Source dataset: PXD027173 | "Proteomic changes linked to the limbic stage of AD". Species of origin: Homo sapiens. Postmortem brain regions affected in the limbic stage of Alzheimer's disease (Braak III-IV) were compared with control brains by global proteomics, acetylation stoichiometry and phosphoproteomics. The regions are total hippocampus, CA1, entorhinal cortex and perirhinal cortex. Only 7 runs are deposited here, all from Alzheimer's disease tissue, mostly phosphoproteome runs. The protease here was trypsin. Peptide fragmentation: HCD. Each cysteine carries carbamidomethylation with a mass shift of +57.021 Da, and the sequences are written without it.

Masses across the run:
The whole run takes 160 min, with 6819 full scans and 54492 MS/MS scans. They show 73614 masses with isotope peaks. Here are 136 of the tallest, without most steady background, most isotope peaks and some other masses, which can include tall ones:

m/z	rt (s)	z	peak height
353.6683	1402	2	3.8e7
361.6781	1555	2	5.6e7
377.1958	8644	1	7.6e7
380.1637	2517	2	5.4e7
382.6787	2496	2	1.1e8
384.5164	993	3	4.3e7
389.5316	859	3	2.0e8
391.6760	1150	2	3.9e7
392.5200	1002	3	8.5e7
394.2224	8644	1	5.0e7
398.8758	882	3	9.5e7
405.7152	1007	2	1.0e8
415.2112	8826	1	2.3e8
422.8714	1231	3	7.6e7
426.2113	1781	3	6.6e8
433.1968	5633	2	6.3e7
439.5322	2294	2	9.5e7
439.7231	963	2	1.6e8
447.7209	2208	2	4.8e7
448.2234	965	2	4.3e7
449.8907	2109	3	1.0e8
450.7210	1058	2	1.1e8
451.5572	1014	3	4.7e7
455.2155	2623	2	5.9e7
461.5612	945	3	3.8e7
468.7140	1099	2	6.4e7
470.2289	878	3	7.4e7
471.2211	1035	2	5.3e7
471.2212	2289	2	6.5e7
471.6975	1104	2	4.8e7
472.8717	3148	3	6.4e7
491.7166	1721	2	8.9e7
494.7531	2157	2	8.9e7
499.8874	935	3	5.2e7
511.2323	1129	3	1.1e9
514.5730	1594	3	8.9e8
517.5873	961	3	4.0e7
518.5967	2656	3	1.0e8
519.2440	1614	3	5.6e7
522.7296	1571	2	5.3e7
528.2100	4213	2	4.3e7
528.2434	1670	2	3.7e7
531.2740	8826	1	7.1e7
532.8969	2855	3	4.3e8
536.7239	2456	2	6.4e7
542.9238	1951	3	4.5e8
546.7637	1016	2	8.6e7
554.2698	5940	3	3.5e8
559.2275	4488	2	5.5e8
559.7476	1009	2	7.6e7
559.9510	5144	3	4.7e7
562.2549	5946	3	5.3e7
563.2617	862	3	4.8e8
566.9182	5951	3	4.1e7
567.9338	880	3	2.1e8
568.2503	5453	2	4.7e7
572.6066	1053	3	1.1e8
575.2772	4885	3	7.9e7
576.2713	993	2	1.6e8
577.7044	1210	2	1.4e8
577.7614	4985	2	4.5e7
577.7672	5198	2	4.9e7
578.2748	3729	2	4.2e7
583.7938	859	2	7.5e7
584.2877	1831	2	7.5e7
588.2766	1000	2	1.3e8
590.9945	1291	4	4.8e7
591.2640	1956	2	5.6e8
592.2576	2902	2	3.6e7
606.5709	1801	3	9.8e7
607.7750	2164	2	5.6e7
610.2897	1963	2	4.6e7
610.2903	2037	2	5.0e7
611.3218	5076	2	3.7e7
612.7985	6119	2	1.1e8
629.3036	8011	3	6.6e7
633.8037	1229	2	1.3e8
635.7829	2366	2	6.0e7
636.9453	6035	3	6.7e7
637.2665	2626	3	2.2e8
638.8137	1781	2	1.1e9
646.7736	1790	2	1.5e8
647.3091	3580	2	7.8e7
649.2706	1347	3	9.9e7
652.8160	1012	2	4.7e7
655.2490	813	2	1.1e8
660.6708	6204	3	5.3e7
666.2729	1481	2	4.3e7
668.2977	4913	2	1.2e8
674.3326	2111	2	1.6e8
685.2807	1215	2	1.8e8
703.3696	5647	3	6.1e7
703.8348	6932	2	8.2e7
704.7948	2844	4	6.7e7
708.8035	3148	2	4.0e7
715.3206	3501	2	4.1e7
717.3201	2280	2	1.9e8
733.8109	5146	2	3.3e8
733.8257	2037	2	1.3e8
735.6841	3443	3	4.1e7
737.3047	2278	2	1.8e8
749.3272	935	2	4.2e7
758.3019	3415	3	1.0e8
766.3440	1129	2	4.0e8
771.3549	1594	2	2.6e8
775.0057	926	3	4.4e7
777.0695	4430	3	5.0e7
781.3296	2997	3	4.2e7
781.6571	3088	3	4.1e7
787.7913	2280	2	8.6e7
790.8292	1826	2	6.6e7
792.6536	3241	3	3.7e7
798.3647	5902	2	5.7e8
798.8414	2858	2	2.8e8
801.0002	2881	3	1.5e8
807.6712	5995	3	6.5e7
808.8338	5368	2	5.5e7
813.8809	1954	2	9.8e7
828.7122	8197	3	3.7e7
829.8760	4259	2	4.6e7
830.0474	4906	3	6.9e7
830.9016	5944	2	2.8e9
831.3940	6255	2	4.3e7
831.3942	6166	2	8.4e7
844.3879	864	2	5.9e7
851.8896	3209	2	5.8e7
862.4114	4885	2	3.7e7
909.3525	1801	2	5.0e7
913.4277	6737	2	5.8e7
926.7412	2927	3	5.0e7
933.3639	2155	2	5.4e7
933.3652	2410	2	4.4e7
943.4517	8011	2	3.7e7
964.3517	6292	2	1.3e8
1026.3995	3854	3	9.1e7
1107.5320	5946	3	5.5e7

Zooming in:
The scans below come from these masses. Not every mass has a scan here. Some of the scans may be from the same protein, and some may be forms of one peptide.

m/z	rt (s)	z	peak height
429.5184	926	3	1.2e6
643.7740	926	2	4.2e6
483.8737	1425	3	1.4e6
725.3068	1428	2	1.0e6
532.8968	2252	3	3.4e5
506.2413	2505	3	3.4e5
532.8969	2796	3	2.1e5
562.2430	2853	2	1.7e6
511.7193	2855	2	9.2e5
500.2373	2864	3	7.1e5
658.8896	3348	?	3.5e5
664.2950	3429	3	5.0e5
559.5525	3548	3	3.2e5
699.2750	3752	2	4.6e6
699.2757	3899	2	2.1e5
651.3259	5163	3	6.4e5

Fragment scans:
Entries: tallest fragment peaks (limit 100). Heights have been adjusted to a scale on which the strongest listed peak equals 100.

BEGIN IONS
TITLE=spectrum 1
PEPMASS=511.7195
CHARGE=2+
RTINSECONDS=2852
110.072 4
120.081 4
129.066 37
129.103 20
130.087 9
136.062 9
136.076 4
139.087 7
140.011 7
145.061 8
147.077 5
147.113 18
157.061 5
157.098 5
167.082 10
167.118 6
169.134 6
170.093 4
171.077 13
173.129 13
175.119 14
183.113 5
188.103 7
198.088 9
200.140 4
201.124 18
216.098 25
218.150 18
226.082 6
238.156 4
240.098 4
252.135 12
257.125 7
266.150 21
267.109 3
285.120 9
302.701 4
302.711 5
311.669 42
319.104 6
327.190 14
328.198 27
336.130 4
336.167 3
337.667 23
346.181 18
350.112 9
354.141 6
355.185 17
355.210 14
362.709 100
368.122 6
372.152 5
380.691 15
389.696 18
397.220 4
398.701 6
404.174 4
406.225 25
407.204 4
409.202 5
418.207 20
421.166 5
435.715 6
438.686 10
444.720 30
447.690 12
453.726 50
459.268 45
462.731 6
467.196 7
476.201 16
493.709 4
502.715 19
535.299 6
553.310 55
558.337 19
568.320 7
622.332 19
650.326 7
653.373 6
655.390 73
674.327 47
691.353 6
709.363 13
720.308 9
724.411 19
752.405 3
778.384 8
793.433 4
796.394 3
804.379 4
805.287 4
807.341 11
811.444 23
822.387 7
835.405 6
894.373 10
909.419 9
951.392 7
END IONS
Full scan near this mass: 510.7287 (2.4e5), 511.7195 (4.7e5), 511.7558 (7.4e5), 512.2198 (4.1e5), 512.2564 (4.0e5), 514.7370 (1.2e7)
What it could be:
* AGSSS(+79.97)PTHAK (99%)
Protein: Claudin-11 (CLDN11, O75508)
Matched peaks:
imm. H: 110.072
b2+: 129.066
y1-H2O+: 129.103
y1-NH3+: 130.087
y1+: 147.113
a3+: 188.103
b3-H2O+: 198.088
y2-H2O+: 200.140
y2-NH3+: 201.124
b3+: 216.098
y2+: 218.150
b4-H2O+: 285.120
y6-H3PO4++: 311.669
int. PTH: 336.167
y7-H3PO4++: 355.185
y3+: 355.210
b5-H3PO4+: 372.152
y8-H3PO4++: 398.701
y7++: 404.174
int. PTHA: 407.204
y8-H2O++: 438.686
y8++: 447.690
precursor-H3PO4++: 462.731
y9-H2O++: 467.196
y9++: 476.201
precursor-H2O++: 502.715
y5-H2O+: 535.299
y5+: 553.310
y6-H3PO4+: 622.332
y7-H3PO4+: 709.363
y6+: 720.308
y8-H3PO4+: 796.394
b8+: 805.287
y7+: 807.341
y8+: 894.373
y9+: 951.392

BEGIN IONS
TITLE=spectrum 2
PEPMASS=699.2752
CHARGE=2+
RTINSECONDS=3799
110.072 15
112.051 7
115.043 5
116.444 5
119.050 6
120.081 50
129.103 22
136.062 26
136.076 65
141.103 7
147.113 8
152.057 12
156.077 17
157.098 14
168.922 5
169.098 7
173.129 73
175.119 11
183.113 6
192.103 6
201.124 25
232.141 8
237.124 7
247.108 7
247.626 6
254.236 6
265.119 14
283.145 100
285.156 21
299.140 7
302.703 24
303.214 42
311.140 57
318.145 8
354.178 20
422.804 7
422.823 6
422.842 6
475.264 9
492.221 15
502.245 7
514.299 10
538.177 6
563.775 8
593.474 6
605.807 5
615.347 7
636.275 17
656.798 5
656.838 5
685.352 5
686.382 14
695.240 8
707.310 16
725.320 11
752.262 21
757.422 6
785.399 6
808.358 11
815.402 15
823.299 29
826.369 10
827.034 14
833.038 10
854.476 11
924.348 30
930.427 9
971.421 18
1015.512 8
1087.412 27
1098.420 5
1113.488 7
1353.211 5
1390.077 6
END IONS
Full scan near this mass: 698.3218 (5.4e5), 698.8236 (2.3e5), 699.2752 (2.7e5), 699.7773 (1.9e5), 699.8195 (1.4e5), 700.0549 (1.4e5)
What it could be:
* FYYTAGSSS(+79.97)PTH (70%)
* FYYTAGSS(+79.97)SPTH (15%)
* FYYTAGS(+79.97)SSPTH (15%)
The fragments leave the site open.
Protein: Claudin-11 (CLDN11, O75508)
Matched peaks (best match):
imm. H: 110.072
imm. F: 120.081
imm. Y: 136.076
y1+: 156.077
int. YT-CO: 237.124
int. YT-H2O: 247.108
int. YT: 265.119
a2+: 283.145
b2+: 311.140
y3+: 354.178
y6+: 695.240
y8-H3PO4+: 725.320
y7+: 752.262
y8+: 823.299
y9-H3PO4+: 826.369
y9+: 924.348
y10+: 1087.412

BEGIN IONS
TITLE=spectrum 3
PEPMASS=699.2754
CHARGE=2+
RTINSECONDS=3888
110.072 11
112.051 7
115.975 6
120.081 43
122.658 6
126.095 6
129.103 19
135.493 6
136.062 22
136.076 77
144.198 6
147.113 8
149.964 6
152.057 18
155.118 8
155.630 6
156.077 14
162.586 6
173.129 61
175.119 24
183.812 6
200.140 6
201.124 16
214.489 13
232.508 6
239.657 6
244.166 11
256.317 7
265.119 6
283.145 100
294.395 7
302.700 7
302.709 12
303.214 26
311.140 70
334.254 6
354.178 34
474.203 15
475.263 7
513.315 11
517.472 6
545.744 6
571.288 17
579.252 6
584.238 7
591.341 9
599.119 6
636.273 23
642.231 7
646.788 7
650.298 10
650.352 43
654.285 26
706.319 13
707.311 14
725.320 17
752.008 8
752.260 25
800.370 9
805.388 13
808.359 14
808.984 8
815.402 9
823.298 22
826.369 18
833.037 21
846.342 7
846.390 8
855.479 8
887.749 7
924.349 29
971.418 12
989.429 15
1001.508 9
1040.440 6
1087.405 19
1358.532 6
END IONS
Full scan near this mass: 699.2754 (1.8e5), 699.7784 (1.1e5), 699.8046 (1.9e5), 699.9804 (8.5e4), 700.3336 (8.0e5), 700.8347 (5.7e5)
What it could be:
* FYYTAGSSS(+79.97)PTH (70%)
* FYYTAGSS(+79.97)SPTH (15%)
* FYYTAGS(+79.97)SSPTH (10%)
The fragments leave the site open.
Protein: Claudin-11 (CLDN11, O75508)
Matched peaks (best match):
imm. H: 110.072
imm. F: 120.081
imm. Y: 136.076
y1+: 156.077
int. YT: 265.119
a2+: 283.145
b2+: 311.140
y3+: 354.178
b3+: 474.203
y7-H3PO4+: 654.285
y8-H3PO4+: 725.320
y7+: 752.260
y8+: 823.298
y9-H3PO4+: 826.369
y9+: 924.349
y10-H3PO4+: 989.429
y10+: 1087.405

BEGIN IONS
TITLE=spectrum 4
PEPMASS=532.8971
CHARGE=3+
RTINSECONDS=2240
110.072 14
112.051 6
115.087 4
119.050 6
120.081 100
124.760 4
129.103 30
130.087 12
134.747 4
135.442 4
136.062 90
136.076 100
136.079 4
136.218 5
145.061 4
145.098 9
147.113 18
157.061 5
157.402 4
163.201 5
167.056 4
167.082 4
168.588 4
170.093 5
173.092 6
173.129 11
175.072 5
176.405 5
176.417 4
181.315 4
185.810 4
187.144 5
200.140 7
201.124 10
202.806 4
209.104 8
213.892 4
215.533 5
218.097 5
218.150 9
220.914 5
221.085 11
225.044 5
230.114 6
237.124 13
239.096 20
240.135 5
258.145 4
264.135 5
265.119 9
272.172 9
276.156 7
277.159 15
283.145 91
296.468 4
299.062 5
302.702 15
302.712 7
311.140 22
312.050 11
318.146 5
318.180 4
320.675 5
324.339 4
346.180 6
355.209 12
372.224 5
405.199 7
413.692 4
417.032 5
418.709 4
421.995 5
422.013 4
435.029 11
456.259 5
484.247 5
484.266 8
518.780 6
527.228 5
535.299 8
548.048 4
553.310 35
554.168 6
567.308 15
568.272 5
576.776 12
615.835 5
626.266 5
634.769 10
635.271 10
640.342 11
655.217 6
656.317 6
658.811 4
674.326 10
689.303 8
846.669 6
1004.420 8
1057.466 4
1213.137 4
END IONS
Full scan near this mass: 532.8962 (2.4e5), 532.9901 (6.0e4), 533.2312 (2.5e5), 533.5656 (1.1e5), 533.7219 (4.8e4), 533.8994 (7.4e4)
What it could be:
* FYY(+79.97)TAGSSSPTHAK (50%)
* FYYTAGS(+79.97)SSPTHAK (25%)
* FYYTAGSS(+79.97)SPTHAK (10%)
* FYYT(+79.97)AGSSSPTHAK (10%)
The fragments leave the site open.
Protein: Claudin-11 (CLDN11, O75508)
Matched peaks (best match):
imm. H: 110.072
imm. F: 120.081
y1-H2O+: 129.103
y1-NH3+: 130.087
imm. Y: 136.076
int. GS: 145.061
int. TA-CO: 145.098
y1+: 147.113
int. SS-H2O: 157.061
int. TA: 173.092
int. SS: 175.072
y2-H2O+: 200.140
y2-NH3+: 201.124
int. HA: 209.104
y2+: 218.150
int. TAG: 230.114
y5++: 277.159
a2+: 283.145
b2+: 311.140
y6++: 320.675
y3+: 355.209
y4+: 456.259
y5-H2O+: 535.299
y5+: 553.310
b3+: 554.168
y12-H2O++: 634.769
y12-H2O++ 13C: 635.271
y6+: 640.342
b4+: 655.217

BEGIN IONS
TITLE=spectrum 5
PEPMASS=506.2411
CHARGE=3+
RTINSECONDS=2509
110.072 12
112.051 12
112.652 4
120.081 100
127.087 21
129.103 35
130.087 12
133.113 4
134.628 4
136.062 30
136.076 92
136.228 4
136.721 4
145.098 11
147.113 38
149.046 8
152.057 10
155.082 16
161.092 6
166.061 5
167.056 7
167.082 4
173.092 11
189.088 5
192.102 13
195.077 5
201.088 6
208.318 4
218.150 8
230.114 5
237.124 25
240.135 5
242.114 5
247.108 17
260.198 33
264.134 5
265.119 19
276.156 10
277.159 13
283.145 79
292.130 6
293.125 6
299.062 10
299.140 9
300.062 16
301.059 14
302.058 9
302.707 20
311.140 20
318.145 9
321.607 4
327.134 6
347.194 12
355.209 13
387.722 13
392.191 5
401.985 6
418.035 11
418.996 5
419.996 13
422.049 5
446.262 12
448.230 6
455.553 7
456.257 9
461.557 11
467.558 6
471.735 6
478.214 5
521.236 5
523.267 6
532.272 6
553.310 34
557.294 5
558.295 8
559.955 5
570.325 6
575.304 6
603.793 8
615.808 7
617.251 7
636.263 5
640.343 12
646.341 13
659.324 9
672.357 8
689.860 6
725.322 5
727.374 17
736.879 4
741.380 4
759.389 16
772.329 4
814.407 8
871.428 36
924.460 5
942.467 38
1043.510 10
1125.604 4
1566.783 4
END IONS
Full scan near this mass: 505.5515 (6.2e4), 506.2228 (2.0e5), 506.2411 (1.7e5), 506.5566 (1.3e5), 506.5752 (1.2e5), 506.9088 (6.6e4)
Against scan 1, this peptide measures about 494.28 Da heavier. The peaks in common include scan 1's y1+, y2+, y3+ and y5+.
What it could be:
* FYYTAGSSSPTHAK (99%)
Protein: Claudin-11 (CLDN11, O75508)
Matched peaks:
imm. H: 110.072
imm. F: 120.081
y1-H2O+: 129.103
y1-NH3+: 130.087
imm. Y: 136.076
int. TA-CO: 145.098
y1+: 147.113
int. TA-H2O: 155.082
int. TA: 173.092
y2+: 218.150
int. TAG: 230.114
int. YT-CO: 237.124
int. YT-H2O: 247.108
int. YT: 265.119
y5++: 277.159
a2+: 283.145
b2-H2O+: 293.125
int. YY-CO: 299.140
b2+: 311.140
int. YY: 327.134
y3+: 355.209
y4+: 456.257
y10++: 471.735
y5+: 553.310
y12++: 603.793
y6+: 640.343
y7+: 727.374
b7-H2O+: 772.329
y8+: 814.407
y9+: 871.428
y10-H2O+: 924.460
y10+: 942.467
y11+: 1043.510

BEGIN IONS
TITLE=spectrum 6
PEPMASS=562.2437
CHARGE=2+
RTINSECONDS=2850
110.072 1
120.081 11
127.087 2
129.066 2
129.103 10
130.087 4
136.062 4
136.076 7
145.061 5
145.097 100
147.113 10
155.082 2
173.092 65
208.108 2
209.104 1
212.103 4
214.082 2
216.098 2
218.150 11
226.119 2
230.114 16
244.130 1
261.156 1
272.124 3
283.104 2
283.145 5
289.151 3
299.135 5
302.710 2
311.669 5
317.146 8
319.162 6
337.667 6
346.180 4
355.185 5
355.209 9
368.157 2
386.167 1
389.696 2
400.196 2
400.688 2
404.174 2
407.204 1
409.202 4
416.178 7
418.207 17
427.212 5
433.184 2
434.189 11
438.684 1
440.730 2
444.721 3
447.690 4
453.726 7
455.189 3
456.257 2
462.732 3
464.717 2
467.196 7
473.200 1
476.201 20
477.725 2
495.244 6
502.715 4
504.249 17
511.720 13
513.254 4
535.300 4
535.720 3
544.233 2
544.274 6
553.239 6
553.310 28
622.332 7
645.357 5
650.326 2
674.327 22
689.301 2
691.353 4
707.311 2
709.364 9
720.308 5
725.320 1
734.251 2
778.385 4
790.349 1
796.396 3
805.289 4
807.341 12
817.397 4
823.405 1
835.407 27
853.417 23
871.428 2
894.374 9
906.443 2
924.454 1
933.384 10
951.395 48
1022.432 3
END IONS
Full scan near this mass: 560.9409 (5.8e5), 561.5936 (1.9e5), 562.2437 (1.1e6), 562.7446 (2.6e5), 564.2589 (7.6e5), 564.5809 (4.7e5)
Compared with scan 1, the neutral mass is about 101.05 Da heavier. Shared peaks include scan 1's y3+, y5+, y6+, y7+, y8+, y8++, y9+ and y9++. Moved by the same mass: scan 1's b2+ to 230.114 (b3+ here), b3+ to 317.146 (b4+ here).
What it could be:
* TAGSSS(+79.97)PTHAK (99%)
Protein: Claudin-11 (CLDN11, O75508)
Matched peaks:
imm. H: 110.072
int. AG: 129.066
y1-H2O+: 129.103
y1-NH3+: 130.087
int. GS: 145.061
a2+: 145.097
y1+: 147.113
b2-H2O+: 155.082
b2+: 173.092
int. HA: 209.104
b3-H2O+: 212.103
int. AGS: 216.098
y2+: 218.150
b3+: 230.114
a4+: 289.151
b4-H2O+: 299.135
y6-H3PO4++: 311.669
b4+: 317.146
y7-H3PO4++: 355.185
y3+: 355.209
b5-H2O+: 386.167
b5+: 404.174
int. PTHA: 407.204
y9-H3PO4++: 427.212
y8-H2O++: 438.684
y8++: 447.690
y4+: 456.257
y10-H3PO4++: 462.732
y9-H2O++: 467.196
b6-H3PO4+: 473.200
y9++: 476.201
y10-H2O++: 502.715
y10++: 511.720
precursor-H3PO4++: 513.254
y5-H2O+: 535.300
precursor-H2O++: 553.239
y5+: 553.310
y6-H3PO4+: 622.332
y7-H3PO4+: 709.364
y6+: 720.308
y8-H3PO4+: 796.396
y7+: 807.341
y9-H3PO4+: 853.417
y8+: 894.374
y10-H3PO4+: 924.454
y9-H2O+: 933.384
y9+: 951.395
y10+: 1022.432

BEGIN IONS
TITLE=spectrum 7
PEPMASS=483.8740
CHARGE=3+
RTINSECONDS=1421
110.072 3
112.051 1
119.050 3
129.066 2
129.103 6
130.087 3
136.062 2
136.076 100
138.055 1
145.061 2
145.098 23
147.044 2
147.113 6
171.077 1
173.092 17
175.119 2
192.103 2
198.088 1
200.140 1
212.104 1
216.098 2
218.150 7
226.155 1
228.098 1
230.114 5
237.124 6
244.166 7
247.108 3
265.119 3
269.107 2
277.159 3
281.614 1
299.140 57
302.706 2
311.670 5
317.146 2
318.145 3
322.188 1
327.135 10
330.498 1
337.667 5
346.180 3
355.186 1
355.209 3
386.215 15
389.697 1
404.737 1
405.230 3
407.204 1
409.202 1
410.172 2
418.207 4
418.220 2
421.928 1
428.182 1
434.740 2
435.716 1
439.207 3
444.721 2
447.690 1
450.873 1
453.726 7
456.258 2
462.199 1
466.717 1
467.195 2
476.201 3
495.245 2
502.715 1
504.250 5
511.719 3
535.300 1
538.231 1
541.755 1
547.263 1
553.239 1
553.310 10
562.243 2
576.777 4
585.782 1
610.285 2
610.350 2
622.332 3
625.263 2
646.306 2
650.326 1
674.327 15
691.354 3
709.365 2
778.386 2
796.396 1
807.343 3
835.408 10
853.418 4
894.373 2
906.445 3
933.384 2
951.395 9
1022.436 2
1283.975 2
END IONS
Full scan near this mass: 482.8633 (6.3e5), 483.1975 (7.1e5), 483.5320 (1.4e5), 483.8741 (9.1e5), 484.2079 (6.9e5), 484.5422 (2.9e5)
Relative to scan 6, the neutral mass is about 326.13 Da heavier. Shared peaks include scan 6's y5+, y7+, y8+, y8++, y9+, y9++, y10+ and y10++.
What it could be:
* YYTAGSSS(+79.97)PTHAK (98%)
Protein: Claudin-11 (CLDN11, O75508)
Matched peaks:
imm. H: 110.072
int. AG: 129.066
y1-H2O+: 129.103
y1-NH3+: 130.087
imm. Y: 136.076
int. GS: 145.061
int. TA-CO: 145.098
y1+: 147.113
int. TA: 173.092
int. AGS-H2O: 198.088
y2-H2O+: 200.140
int. TAG-H2O: 212.104
int. AGS: 216.098
y2+: 218.150
int. TAG: 230.114
int. YT-CO: 237.124
int. YT-H2O: 247.108
int. YT: 265.119
y5++: 277.159
a2+: 299.140
y6-H3PO4++: 311.670
int. TAGS: 317.146
b2+: 327.135
y7-H3PO4++: 355.186
y3+: 355.209
int. PTHA: 407.204
b3-H2O+: 410.172
b3+: 428.182
y8++: 447.690
y4+: 456.258
y9-H2O++: 467.195
y9++: 476.201
y10-H2O++: 502.715
y10++: 511.719
y5-H2O+: 535.300
b5-H2O+: 538.231
y11-H2O++: 553.239
y5+: 553.310
y11++: 562.243
y6-H3PO4+: 622.332
b6-H2O+: 625.263
y7-H3PO4+: 709.365
y8-H3PO4+: 796.396
y7+: 807.343
y9-H3PO4+: 853.418
y8+: 894.373
y9-H2O+: 933.384
y9+: 951.395
y10+: 1022.436

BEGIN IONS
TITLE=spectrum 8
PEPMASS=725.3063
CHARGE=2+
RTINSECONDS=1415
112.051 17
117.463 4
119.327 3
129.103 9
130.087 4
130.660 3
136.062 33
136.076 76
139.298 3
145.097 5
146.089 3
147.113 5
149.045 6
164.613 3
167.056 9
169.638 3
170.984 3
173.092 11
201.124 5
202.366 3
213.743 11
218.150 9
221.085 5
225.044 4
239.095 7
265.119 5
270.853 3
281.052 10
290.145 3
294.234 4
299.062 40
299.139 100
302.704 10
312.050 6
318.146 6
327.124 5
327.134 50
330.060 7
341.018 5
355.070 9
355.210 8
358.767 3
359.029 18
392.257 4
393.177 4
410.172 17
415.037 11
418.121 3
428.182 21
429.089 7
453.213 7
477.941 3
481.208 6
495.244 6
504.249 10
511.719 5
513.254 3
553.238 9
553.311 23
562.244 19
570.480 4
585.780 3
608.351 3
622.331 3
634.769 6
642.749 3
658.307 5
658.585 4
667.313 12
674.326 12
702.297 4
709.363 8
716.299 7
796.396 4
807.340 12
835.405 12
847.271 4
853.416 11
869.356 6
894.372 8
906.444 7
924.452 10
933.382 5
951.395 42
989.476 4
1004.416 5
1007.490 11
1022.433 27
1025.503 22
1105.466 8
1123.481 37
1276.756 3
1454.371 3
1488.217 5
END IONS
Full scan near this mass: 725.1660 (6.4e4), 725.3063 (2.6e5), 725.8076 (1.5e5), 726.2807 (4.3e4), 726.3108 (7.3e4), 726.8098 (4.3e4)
Same neutral mass as scan 7, in a different charge state and at about the same time. The peaks in common include scan 7's y3+, y5+, y7+, y8+, y9+, y10+, y10++ and y11++.
What it could be:
* YYTAGSSS(+79.97)PTHAK (90%)
* YYTAGSS(+79.97)SPTHAK (5%)
The fragments leave the site open.
Protein: Claudin-11 (CLDN11, O75508)
Matched peaks (best match):
y1-H2O+: 129.103
y1-NH3+: 130.087
imm. Y: 136.076
int. TA-CO: 145.097
y1+: 147.113
int. TA: 173.092
y2-NH3+: 201.124
y2+: 218.150
int. YT: 265.119
a2+: 299.139
b2+: 327.134
y3+: 355.210
int. YTAG: 393.177
b3-H2O+: 410.172
b3+: 428.182
b4-H2O+: 481.208
y10++: 511.719
y11-H3PO4++: 513.254
y11-H2O++: 553.238
y5+: 553.311
y11++: 562.244
y6-H3PO4+: 622.331
y12-H2O++: 634.769
y6-H2O+: 702.297
y7-H3PO4+: 709.363
precursor-H2O++: 716.299
y8-H3PO4+: 796.396
y7+: 807.340
y9-H3PO4+: 853.416
y8+: 894.372
y10-H3PO4+: 924.452
y9-H2O+: 933.382
y9+: 951.395
y10-H2O+: 1004.416
y10+: 1022.433
y11-H3PO4+: 1025.503
y11-H2O+: 1105.466
y11+: 1123.481

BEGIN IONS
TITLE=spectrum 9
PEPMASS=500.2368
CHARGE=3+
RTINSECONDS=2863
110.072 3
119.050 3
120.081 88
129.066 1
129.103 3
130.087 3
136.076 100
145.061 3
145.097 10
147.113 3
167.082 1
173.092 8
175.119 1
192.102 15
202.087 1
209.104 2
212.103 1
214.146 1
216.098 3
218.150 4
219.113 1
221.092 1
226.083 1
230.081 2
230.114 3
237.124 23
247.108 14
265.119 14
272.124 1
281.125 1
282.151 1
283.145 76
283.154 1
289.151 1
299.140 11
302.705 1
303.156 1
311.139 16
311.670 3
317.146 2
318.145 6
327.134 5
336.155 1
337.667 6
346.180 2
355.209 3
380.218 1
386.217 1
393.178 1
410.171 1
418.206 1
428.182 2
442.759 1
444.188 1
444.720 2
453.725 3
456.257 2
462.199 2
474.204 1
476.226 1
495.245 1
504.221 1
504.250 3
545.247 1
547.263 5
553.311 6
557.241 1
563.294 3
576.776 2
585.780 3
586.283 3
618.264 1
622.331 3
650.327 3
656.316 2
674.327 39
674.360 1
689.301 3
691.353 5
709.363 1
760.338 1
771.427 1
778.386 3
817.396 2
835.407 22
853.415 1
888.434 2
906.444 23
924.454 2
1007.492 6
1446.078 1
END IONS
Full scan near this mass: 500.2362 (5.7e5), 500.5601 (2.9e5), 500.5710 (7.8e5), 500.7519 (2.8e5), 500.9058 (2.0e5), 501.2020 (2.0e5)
Against scan 5, this peptide measures about 18.01 Da lighter. Shared peaks include scan 5's b2+, y1+, y2+, y3+, y4+ and y5+. Shifted by that mass: scan 5's y6+ to 622.331, y7+ to 709.363, y9+ to 853.415, y10+ to 924.454.
What it could be:
* FYYTAGSSS(-18.01)PTHAK (85%)
* something else (15%)
Protein: Claudin-11 (CLDN11, O75508)
Matched peaks:
imm. H: 110.072
imm. F: 120.081
int. AG: 129.066
y1-H2O+: 129.103
y1-NH3+: 130.087
imm. Y: 136.076
int. GS: 145.061
int. TA-CO: 145.097
y1+: 147.113
int. S(-18.01)P: 167.082
int. TA: 173.092
int. HA: 209.104
int. TAG-H2O: 212.103
int. AGS: 216.098
y2+: 218.150
int. TAG: 230.114
int. YT-CO: 237.124
int. YT-H2O: 247.108
int. YT: 265.119
a2+: 283.145
int. YY-CO: 299.140
y6-NH3++: 303.156
b2+: 311.139
y6++: 311.670
int. TAGS: 317.146
int. YTA-H2O: 318.145
int. YY: 327.134
int. YTA: 336.155
y7-H2O++: 346.180
y3+: 355.209
int. YTAG: 393.178
int. YYT-H2O: 410.171
y9-H2O++: 418.206
int. YYT: 428.182
y10-H2O++: 453.725
y4+: 456.257
b3+: 474.204
y11-H2O++: 504.250
y5+: 553.311
b4-H2O+: 557.241
y12-H2O++: 585.780
y12-H2O++ 13C: 586.283
y6+: 622.331
y7-H2O+: 691.353
y7+: 709.363
y8-H2O+: 778.386
y9-H2O+: 835.407
y9+: 853.415
y10-H2O+: 906.444
y10+: 924.454
y11-H2O+: 1007.492

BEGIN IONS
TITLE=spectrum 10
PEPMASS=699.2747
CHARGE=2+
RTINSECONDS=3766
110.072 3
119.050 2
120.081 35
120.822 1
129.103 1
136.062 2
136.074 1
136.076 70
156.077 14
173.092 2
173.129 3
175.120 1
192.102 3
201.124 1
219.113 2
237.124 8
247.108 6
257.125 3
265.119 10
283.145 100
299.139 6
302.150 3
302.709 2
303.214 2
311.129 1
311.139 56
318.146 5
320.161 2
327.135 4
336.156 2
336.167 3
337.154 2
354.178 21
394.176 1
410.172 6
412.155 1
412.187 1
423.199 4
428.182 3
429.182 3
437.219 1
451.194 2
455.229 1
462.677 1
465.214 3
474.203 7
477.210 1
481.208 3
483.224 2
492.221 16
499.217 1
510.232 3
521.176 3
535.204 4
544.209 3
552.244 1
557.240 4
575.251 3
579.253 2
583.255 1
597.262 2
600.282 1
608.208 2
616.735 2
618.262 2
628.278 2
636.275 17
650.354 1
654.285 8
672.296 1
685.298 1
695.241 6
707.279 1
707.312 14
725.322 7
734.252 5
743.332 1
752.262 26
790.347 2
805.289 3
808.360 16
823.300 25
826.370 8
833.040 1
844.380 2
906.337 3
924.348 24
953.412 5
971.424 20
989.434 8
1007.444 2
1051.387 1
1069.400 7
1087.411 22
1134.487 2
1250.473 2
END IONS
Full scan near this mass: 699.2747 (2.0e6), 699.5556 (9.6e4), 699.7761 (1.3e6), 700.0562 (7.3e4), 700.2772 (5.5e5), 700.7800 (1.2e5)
Compared with scan 5, the neutral mass is about 119.17 Da lighter. The peaks in common include that scan's b2+. Moved by the same mass: scan 5's y6+ to 521.176 (y4+ here), y7+ to 608.208 (y5+ here), y8+ to 695.241 (y6+ here), y9+ to 752.262 (y7+ here), y10+ to 823.300 (y8+ here).
What it could be:
* FYYTAGSSS(+79.97)PTH (98%)
Protein: Claudin-11 (CLDN11, O75508)
Matched peaks:
imm. H: 110.072
imm. F: 120.081
imm. Y: 136.076
y1+: 156.077
int. TA: 173.092
int. YT-CO: 237.124
int. YT-H2O: 247.108
y2+: 257.125
int. YT: 265.119
a2+: 283.145
int. YY-CO: 299.139
b2+: 311.139
int. YTA-H2O: 318.146
int. YY: 327.135
int. YTA: 336.156
y3-H2O+: 336.167
y3+: 354.178
int. YYT-H2O: 410.172
y8++: 412.155
y4-H3PO4+: 423.199
int. YYT: 428.182
y9++: 462.677
b3+: 474.203
int. YYTA: 499.217
y5-H3PO4+: 510.232
y4+: 521.176
y10-H2O++: 535.204
y10++: 544.209
b4-H2O+: 557.240
b4+: 575.251
y6-H3PO4+: 597.262
y5+: 608.208
y11-H2O++: 616.735
b5-H2O+: 628.278
y7-H3PO4+: 654.285
b6-H2O+: 685.298
y6+: 695.241
y8-H3PO4+: 725.322
y7-H2O+: 734.252
y7+: 752.262
b7+: 790.347
y8-H2O+: 805.289
y8+: 823.300
y9-H3PO4+: 826.370
y9-H2O+: 906.337
y9+: 924.348
y10-H3PO4+: 989.434
y10-H2O+: 1069.400
y10+: 1087.411
y11+: 1250.473

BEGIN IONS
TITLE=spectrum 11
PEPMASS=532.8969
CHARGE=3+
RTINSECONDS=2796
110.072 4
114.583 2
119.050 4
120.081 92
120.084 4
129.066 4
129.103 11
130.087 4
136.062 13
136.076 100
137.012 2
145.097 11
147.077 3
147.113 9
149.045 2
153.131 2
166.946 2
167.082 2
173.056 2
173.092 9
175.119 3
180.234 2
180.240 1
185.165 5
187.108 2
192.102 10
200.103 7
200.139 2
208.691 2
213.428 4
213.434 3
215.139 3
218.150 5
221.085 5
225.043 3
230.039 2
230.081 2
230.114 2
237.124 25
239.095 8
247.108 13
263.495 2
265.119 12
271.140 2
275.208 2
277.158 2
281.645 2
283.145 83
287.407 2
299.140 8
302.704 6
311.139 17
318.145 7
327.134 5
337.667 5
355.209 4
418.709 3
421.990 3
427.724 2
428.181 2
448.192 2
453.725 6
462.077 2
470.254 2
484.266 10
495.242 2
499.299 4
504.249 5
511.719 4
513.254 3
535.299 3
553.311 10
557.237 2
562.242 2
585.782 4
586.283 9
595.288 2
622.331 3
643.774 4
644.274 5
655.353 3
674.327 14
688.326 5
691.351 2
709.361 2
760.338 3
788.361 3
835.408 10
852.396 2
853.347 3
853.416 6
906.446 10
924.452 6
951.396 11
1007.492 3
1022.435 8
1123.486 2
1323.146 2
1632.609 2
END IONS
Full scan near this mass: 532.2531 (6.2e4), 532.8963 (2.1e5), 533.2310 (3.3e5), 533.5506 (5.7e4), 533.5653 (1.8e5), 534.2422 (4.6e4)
Relative to scan 5, the neutral mass is about 79.97 Da heavier. Shared peaks include that scan's b2+, y1+, y2+, y3+, y5+ and y5++. Moved by the same mass, divided by the ion's charge: that scan's y9+ to 951.396, y10+ to 1022.435, y10++ to 511.719, y11+ to 1123.486, y12++ to 643.774.
What it could be:
* FYYTAGSSS(+79.97)PTHAK (65%)
* FYYTAGSS(+79.97)SPTHAK (20%)
* FYYTAGS(+79.97)SSPTHAK (10%)
The fragments leave the site open.
Protein: Claudin-11 (CLDN11, O75508)
Matched peaks (best match):
imm. H: 110.072
imm. F: 120.081
int. AG: 129.066
y1-H2O+: 129.103
y1-NH3+: 130.087
imm. Y: 136.076
int. TA-CO: 145.097
y1+: 147.113
int. TA: 173.092
y2-H2O+: 200.139
y2+: 218.150
int. TAG: 230.114
int. YT-CO: 237.124
int. YT-H2O: 247.108
int. YT: 265.119
y5++: 277.158
a2+: 283.145
int. YY-CO: 299.140
b2+: 311.139
int. YY: 327.134
y3+: 355.209
int. YYT: 428.181
y10++: 511.719
y11-H3PO4++: 513.254
y5-H2O+: 535.299
y5+: 553.311
b4-H2O+: 557.237
y11++: 562.242
y6-H3PO4+: 622.331
y12++: 643.774
y12++ 13C: 644.274
y7-H3PO4+: 709.361
y9-H3PO4+: 853.416
y10-H3PO4+: 924.452
y9+: 951.396
y10+: 1022.435
y11+: 1123.486

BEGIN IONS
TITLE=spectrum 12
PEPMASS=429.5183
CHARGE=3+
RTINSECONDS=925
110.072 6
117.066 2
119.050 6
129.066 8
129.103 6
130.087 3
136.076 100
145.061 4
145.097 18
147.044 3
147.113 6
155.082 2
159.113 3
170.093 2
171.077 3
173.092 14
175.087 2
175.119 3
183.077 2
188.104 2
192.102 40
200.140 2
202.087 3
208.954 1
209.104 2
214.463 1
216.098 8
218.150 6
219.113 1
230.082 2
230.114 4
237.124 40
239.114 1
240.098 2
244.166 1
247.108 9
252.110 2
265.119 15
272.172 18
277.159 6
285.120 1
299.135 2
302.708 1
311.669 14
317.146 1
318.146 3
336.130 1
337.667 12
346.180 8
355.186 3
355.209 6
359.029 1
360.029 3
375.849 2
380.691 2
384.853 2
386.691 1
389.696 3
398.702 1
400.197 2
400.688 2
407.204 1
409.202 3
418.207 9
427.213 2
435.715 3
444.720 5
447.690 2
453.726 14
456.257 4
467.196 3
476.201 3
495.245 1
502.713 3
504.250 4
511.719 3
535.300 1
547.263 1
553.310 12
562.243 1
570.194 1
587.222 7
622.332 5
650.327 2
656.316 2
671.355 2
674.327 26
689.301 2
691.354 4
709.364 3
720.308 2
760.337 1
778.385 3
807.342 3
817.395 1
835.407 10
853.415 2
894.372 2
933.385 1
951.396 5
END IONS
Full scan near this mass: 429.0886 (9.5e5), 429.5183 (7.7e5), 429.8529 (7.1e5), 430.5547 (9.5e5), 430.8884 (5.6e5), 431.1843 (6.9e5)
Against scan 6, the neutral mass is about 163.06 Da heavier. Shared peaks include scan 6's y5+, y6+, y7+, y8+, y8++, y9+, y9++ and y10++.
What it could be:
* YTAGSSS(+79.97)PTHAK (99%)
Protein: Claudin-11 (CLDN11, O75508)
Matched peaks:
imm. H: 110.072
int. GS-CO: 117.066
int. AG: 129.066
y1-H2O+: 129.103
y1-NH3+: 130.087
imm. Y: 136.076
int. GS: 145.061
int. TA-CO: 145.097
y1+: 147.113
int. TA-H2O: 155.082
int. TA: 173.092
y2-H2O+: 200.140
int. HA: 209.104
int. AGS: 216.098
y2+: 218.150
int. TAG: 230.114
a2+: 237.124
int. TH: 239.114
b2-H2O+: 247.108
b2+: 265.119
y5++: 277.159
y6-H3PO4++: 311.669
int. TAGS: 317.146
b3-H2O+: 318.146
y7-H3PO4++: 355.186
y3+: 355.209
y8-H3PO4++: 398.702
int. PTHA: 407.204
y9-H3PO4++: 427.213
y8++: 447.690
y4+: 456.257
y9-H2O++: 467.196
y9++: 476.201
y10-H2O++: 502.713
y10++: 511.719
y5-H2O+: 535.300
y5+: 553.310
y11++: 562.243
y6-H3PO4+: 622.332
y7-H3PO4+: 709.364
y6+: 720.308
y7+: 807.342
y9-H3PO4+: 853.415
y8+: 894.372
y9-H2O+: 933.385
y9+: 951.396

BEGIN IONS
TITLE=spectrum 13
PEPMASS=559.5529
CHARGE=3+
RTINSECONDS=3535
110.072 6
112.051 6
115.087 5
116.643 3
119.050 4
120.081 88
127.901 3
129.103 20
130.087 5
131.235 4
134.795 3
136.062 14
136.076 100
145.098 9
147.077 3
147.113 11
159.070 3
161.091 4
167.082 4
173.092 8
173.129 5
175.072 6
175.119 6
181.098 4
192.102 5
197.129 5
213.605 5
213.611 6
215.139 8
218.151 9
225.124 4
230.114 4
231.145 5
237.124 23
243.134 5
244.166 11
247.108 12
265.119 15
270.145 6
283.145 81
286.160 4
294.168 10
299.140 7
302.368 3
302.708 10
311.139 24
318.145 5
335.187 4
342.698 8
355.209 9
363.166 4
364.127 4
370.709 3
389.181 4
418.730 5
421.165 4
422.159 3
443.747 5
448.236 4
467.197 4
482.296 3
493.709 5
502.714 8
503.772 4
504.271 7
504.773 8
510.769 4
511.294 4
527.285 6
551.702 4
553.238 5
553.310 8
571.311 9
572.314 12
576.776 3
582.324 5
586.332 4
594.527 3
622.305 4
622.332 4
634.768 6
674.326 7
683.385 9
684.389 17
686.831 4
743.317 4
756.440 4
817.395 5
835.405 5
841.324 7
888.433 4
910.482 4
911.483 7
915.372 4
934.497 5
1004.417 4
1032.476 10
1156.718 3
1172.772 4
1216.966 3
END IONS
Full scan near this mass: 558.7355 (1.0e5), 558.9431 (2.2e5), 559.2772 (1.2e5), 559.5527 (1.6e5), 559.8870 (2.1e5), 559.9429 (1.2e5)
Against scan 5, this peptide measures about 159.94 Da heavier. Shared peaks include scan 5's b2+, y1+, y2+, y3+ and y5+. Shifted by that mass, divided by the ion's charge: scan 5's y10++ to 551.702.
What it could be:
* FYYTAGS(+79.97)SS(+79.97)PTHAK (55%)
* FYYTAGSS(+79.97)S(+79.97)PTHAK (30%)
* FYYTAGS(+79.97)S(+79.97)SPTHAK (10%)
The fragments leave the site open.
Protein: Claudin-11 (CLDN11, O75508)
Matched peaks (best match):
imm. H: 110.072
imm. F: 120.081
y1-H2O+: 129.103
y1-NH3+: 130.087
imm. Y: 136.076
int. TA-CO: 145.098
y1+: 147.113
int. TA: 173.092
y2+: 218.151
int. TAG: 230.114
int. YT-CO: 237.124
int. YT-H2O: 247.108
int. YT: 265.119
a2+: 283.145
b2+: 311.139
y3+: 355.209
y9-H3PO4++: 467.197
y10-H3PO4++: 502.714
y10++: 551.702
y11-H3PO4++: 553.238
y5+: 553.310
y6-H3PO4+: 622.332
y12-H3PO4++: 634.768
y10-H3PO4+: 1004.417

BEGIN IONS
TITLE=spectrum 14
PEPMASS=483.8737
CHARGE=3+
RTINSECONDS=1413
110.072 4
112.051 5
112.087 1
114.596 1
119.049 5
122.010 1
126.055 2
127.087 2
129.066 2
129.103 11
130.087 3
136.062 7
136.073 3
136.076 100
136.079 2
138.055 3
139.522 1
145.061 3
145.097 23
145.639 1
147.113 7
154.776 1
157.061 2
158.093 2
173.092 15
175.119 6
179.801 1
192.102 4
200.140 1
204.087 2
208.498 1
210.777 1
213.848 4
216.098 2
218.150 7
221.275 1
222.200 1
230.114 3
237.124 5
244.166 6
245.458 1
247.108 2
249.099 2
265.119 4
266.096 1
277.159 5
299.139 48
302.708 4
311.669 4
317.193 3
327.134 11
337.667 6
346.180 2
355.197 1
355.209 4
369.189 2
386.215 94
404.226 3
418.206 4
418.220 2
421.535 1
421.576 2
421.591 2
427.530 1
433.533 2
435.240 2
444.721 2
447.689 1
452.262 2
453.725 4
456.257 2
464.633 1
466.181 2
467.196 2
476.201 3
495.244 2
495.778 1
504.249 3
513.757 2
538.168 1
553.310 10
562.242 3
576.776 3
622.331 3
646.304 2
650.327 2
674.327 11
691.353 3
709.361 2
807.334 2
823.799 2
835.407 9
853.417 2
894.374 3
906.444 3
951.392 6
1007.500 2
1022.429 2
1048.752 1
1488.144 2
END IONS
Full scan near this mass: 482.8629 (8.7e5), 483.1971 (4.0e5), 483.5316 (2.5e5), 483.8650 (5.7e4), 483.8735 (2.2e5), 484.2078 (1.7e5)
The same precursor as scan 7 and at about the same time. Recurring here: scan 7's y5++, y7+, y8+, y8++, y9+, y9++, y10+ and y11++.
What it could be:
* YYTAGSSS(+79.97)PTHAK (98%)
Protein: Claudin-11 (CLDN11, O75508)
Matched peaks:
imm. H: 110.072
int. AG: 129.066
y1-H2O+: 129.103
y1-NH3+: 130.087
imm. Y: 136.076
int. GS: 145.061
int. TA-CO: 145.097
y1+: 147.113
int. TA: 173.092
y2-H2O+: 200.140
int. AGS: 216.098
y2+: 218.150
int. TAG: 230.114
int. YT-CO: 237.124
int. YT-H2O: 247.108
int. YT: 265.119
y5++: 277.159
a2+: 299.139
y6-H3PO4++: 311.669
b2+: 327.134
y3+: 355.209
y8++: 447.689
y4+: 456.257
y9-H2O++: 467.196
y9++: 476.201
y5+: 553.310
y11++: 562.242
y6-H3PO4+: 622.331
y7-H3PO4+: 709.361
y7+: 807.334
y9-H3PO4+: 853.417
y8+: 894.374
y9+: 951.392
y10+: 1022.429

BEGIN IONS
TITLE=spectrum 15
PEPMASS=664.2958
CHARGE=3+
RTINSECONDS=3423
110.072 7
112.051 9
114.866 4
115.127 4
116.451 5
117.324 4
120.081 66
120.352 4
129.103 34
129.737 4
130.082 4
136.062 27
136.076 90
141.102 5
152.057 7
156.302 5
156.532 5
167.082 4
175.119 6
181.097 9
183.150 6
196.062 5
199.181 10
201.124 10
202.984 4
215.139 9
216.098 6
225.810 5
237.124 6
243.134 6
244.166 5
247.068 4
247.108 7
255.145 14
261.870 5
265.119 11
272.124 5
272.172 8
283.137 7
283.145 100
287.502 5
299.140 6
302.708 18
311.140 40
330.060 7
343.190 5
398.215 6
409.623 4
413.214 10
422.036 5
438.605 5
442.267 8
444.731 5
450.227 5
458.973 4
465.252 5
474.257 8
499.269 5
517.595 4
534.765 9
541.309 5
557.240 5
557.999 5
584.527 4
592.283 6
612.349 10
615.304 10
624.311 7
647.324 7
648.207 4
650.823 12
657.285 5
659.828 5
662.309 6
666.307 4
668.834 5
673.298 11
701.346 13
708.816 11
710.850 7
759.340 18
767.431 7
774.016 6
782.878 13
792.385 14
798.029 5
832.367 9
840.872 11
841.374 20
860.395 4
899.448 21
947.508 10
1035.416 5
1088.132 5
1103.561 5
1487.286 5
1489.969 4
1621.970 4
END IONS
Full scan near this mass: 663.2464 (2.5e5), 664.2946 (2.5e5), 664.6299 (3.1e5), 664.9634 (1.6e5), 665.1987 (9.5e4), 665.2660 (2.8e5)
Against scan 10, this peptide measures about 593.33 Da heavier. Shared peaks include that scan's b2+. Shifted by that mass, divided by the ion's charge: scan 10's y3+ to 947.508 (y9+ here), y8++ to 708.816 (y14++ here), y9++ to 759.340 (y15++ here), y10++ to 840.872 (y16++ here).
What it could be:
* FYYTAGSSS(+79.97)PTHAKSAHV (75%)
* FYYTAGSS(+79.97)SPTHAKSAHV (15%)
* FYYTAGS(+79.97)SSPTHAKSAHV (5%)
The fragments leave the site open.
Protein: Claudin-11 (CLDN11, O75508)
Matched peaks (best match):
imm. H: 110.072
imm. F: 120.081
imm. Y: 136.076
int. AGS: 216.098
int. YT-CO: 237.124
int. YT-H2O: 247.108
y2+: 255.145
int. YT: 265.119
a2+: 283.145
b2+: 311.140
y4+: 413.214
y9-H2O++: 465.252
y9++: 474.257
y5+: 541.309
b4-H2O+: 557.240
y6+: 612.349
y13-H3PO4++: 624.311
y14-H3PO4++: 659.828
y13++: 673.298
y14++: 708.816
y15++: 759.340
y16-NH3++: 832.367
y16++: 840.872
y16++ 13C: 841.374
y9+: 947.508
y11-H3PO4+: 1103.561

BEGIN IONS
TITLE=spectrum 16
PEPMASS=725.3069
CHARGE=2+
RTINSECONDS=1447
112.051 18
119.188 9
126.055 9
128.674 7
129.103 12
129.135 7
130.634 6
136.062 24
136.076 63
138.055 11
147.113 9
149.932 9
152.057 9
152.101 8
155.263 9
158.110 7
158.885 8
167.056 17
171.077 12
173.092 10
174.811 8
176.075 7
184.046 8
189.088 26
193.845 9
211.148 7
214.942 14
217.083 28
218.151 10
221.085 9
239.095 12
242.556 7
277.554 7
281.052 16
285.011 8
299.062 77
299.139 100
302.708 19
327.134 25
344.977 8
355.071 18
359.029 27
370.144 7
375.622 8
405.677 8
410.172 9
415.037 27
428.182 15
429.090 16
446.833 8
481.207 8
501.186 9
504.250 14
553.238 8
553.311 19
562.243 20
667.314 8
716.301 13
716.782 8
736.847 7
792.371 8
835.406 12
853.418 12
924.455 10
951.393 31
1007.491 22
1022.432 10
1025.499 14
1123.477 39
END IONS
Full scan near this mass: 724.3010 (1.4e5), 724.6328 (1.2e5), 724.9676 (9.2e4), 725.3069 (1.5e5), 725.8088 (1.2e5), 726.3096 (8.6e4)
The same neutral mass as scan 14, in a different charge state. Recurring here: that scan's b2+, y1+, y2+, y5+, y9+, y10+ and y11++.
What it could be:
* YYTAGSSS(+79.97)PTHAK (65%)
* YYTAGSS(+79.97)SPTHAK (20%)
* YYTAGS(+79.97)SSPTHAK (10%)
The fragments leave the site open.
Protein: Claudin-11 (CLDN11, O75508)
Matched peaks (best match):
y1-H2O+: 129.103
imm. Y: 136.076
y1+: 147.113
y2+: 218.151
a2+: 299.139
b2+: 327.134
b3-H2O+: 410.172
b3+: 428.182
b4-H2O+: 481.207
y11-H2O++: 553.238
y5+: 553.311
y11++: 562.243
precursor-H2O++: 716.301
y9-H3PO4+: 853.418
y10-H3PO4+: 924.455
y9+: 951.393
y10+: 1022.432
y11-H3PO4+: 1025.499
y11+: 1123.477

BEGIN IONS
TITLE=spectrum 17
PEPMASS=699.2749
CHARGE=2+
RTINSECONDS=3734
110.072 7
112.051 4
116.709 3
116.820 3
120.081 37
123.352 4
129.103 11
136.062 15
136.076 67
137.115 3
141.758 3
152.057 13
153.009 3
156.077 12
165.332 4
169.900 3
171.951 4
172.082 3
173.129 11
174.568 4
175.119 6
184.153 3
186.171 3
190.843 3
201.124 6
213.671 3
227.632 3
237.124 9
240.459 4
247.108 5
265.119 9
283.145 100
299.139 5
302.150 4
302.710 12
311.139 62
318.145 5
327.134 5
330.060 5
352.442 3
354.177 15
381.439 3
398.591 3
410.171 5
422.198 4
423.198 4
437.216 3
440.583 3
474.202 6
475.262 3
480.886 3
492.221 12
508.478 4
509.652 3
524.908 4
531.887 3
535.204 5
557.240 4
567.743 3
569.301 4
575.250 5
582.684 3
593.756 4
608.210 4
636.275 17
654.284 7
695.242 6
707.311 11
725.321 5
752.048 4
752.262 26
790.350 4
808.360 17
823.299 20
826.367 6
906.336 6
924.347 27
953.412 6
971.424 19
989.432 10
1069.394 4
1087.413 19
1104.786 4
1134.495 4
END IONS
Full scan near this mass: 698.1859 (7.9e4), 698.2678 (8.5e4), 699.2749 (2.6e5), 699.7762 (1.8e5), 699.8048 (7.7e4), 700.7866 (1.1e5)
Same precursor as scan 10. Shared peaks include that scan's y1+, y3+, y5+, y6+, y7+, y8+, y9+ and y10+.
What it could be:
* FYYTAGSSS(+79.97)PTH (85%)
* FYYTAGSS(+79.97)SPTH (10%)
The fragments leave the site open.
Protein: Claudin-11 (CLDN11, O75508)
Matched peaks (best match):
imm. H: 110.072
imm. F: 120.081
imm. Y: 136.076
y1+: 156.077
int. YT-CO: 237.124
int. YT-H2O: 247.108
int. YT: 265.119
a2+: 283.145
int. YY-CO: 299.139
b2+: 311.139
int. YY: 327.134
y3+: 354.177
y4-H3PO4+: 423.198
b3+: 474.202
y10-H2O++: 535.204
b4-H2O+: 557.240
b4+: 575.250
y5+: 608.210
y7-H3PO4+: 654.284
y6+: 695.242
y8-H3PO4+: 725.321
y7+: 752.262
y8+: 823.299
y9-H3PO4+: 826.367
y9-H2O+: 906.336
y9+: 924.347
y10-H3PO4+: 989.432
y10-H2O+: 1069.394
y10+: 1087.413

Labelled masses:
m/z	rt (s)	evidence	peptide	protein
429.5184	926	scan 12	YTAGSSS(+79.97)PTHAK	CLDN11
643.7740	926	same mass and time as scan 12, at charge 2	YTAGSSS(+79.97)PTHAK	CLDN11
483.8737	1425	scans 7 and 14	YYTAGSSS(+79.97)PTHAK	CLDN11
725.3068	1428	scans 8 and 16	YYTAGSSS(+79.97)PTHAK (site uncertain)	CLDN11
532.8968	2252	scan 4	FYY(+79.97)TAGSSSPTHAK (site uncertain)	CLDN11
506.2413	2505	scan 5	FYYTAGSSSPTHAK	CLDN11
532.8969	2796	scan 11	FYYTAGSSS(+79.97)PTHAK (site uncertain)	CLDN11
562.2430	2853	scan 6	TAGSSS(+79.97)PTHAK	CLDN11
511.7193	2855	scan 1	AGSSS(+79.97)PTHAK	CLDN11
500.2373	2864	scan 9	FYYTAGSSS(-18.01)PTHAK	CLDN11
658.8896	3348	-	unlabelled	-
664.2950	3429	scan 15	FYYTAGSSS(+79.97)PTHAKSAHV (site uncertain)	CLDN11
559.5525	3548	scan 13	FYYTAGS(+79.97)SS(+79.97)PTHAK (site uncertain)	CLDN11
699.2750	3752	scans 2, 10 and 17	FYYTAGSSS(+79.97)PTH	CLDN11
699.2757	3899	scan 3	FYYTAGSSS(+79.97)PTH (site uncertain)	CLDN11
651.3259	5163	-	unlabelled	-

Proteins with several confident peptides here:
- Scans 1, 2, 3, 4, 5, 6, 7, 8, 9, 10, 11, 12, 13, 14, 15, 16 and 17: 7 peptides of Claudin-11 (CLDN11, O75508). These scans cover residues 190-207 of its 207 residues.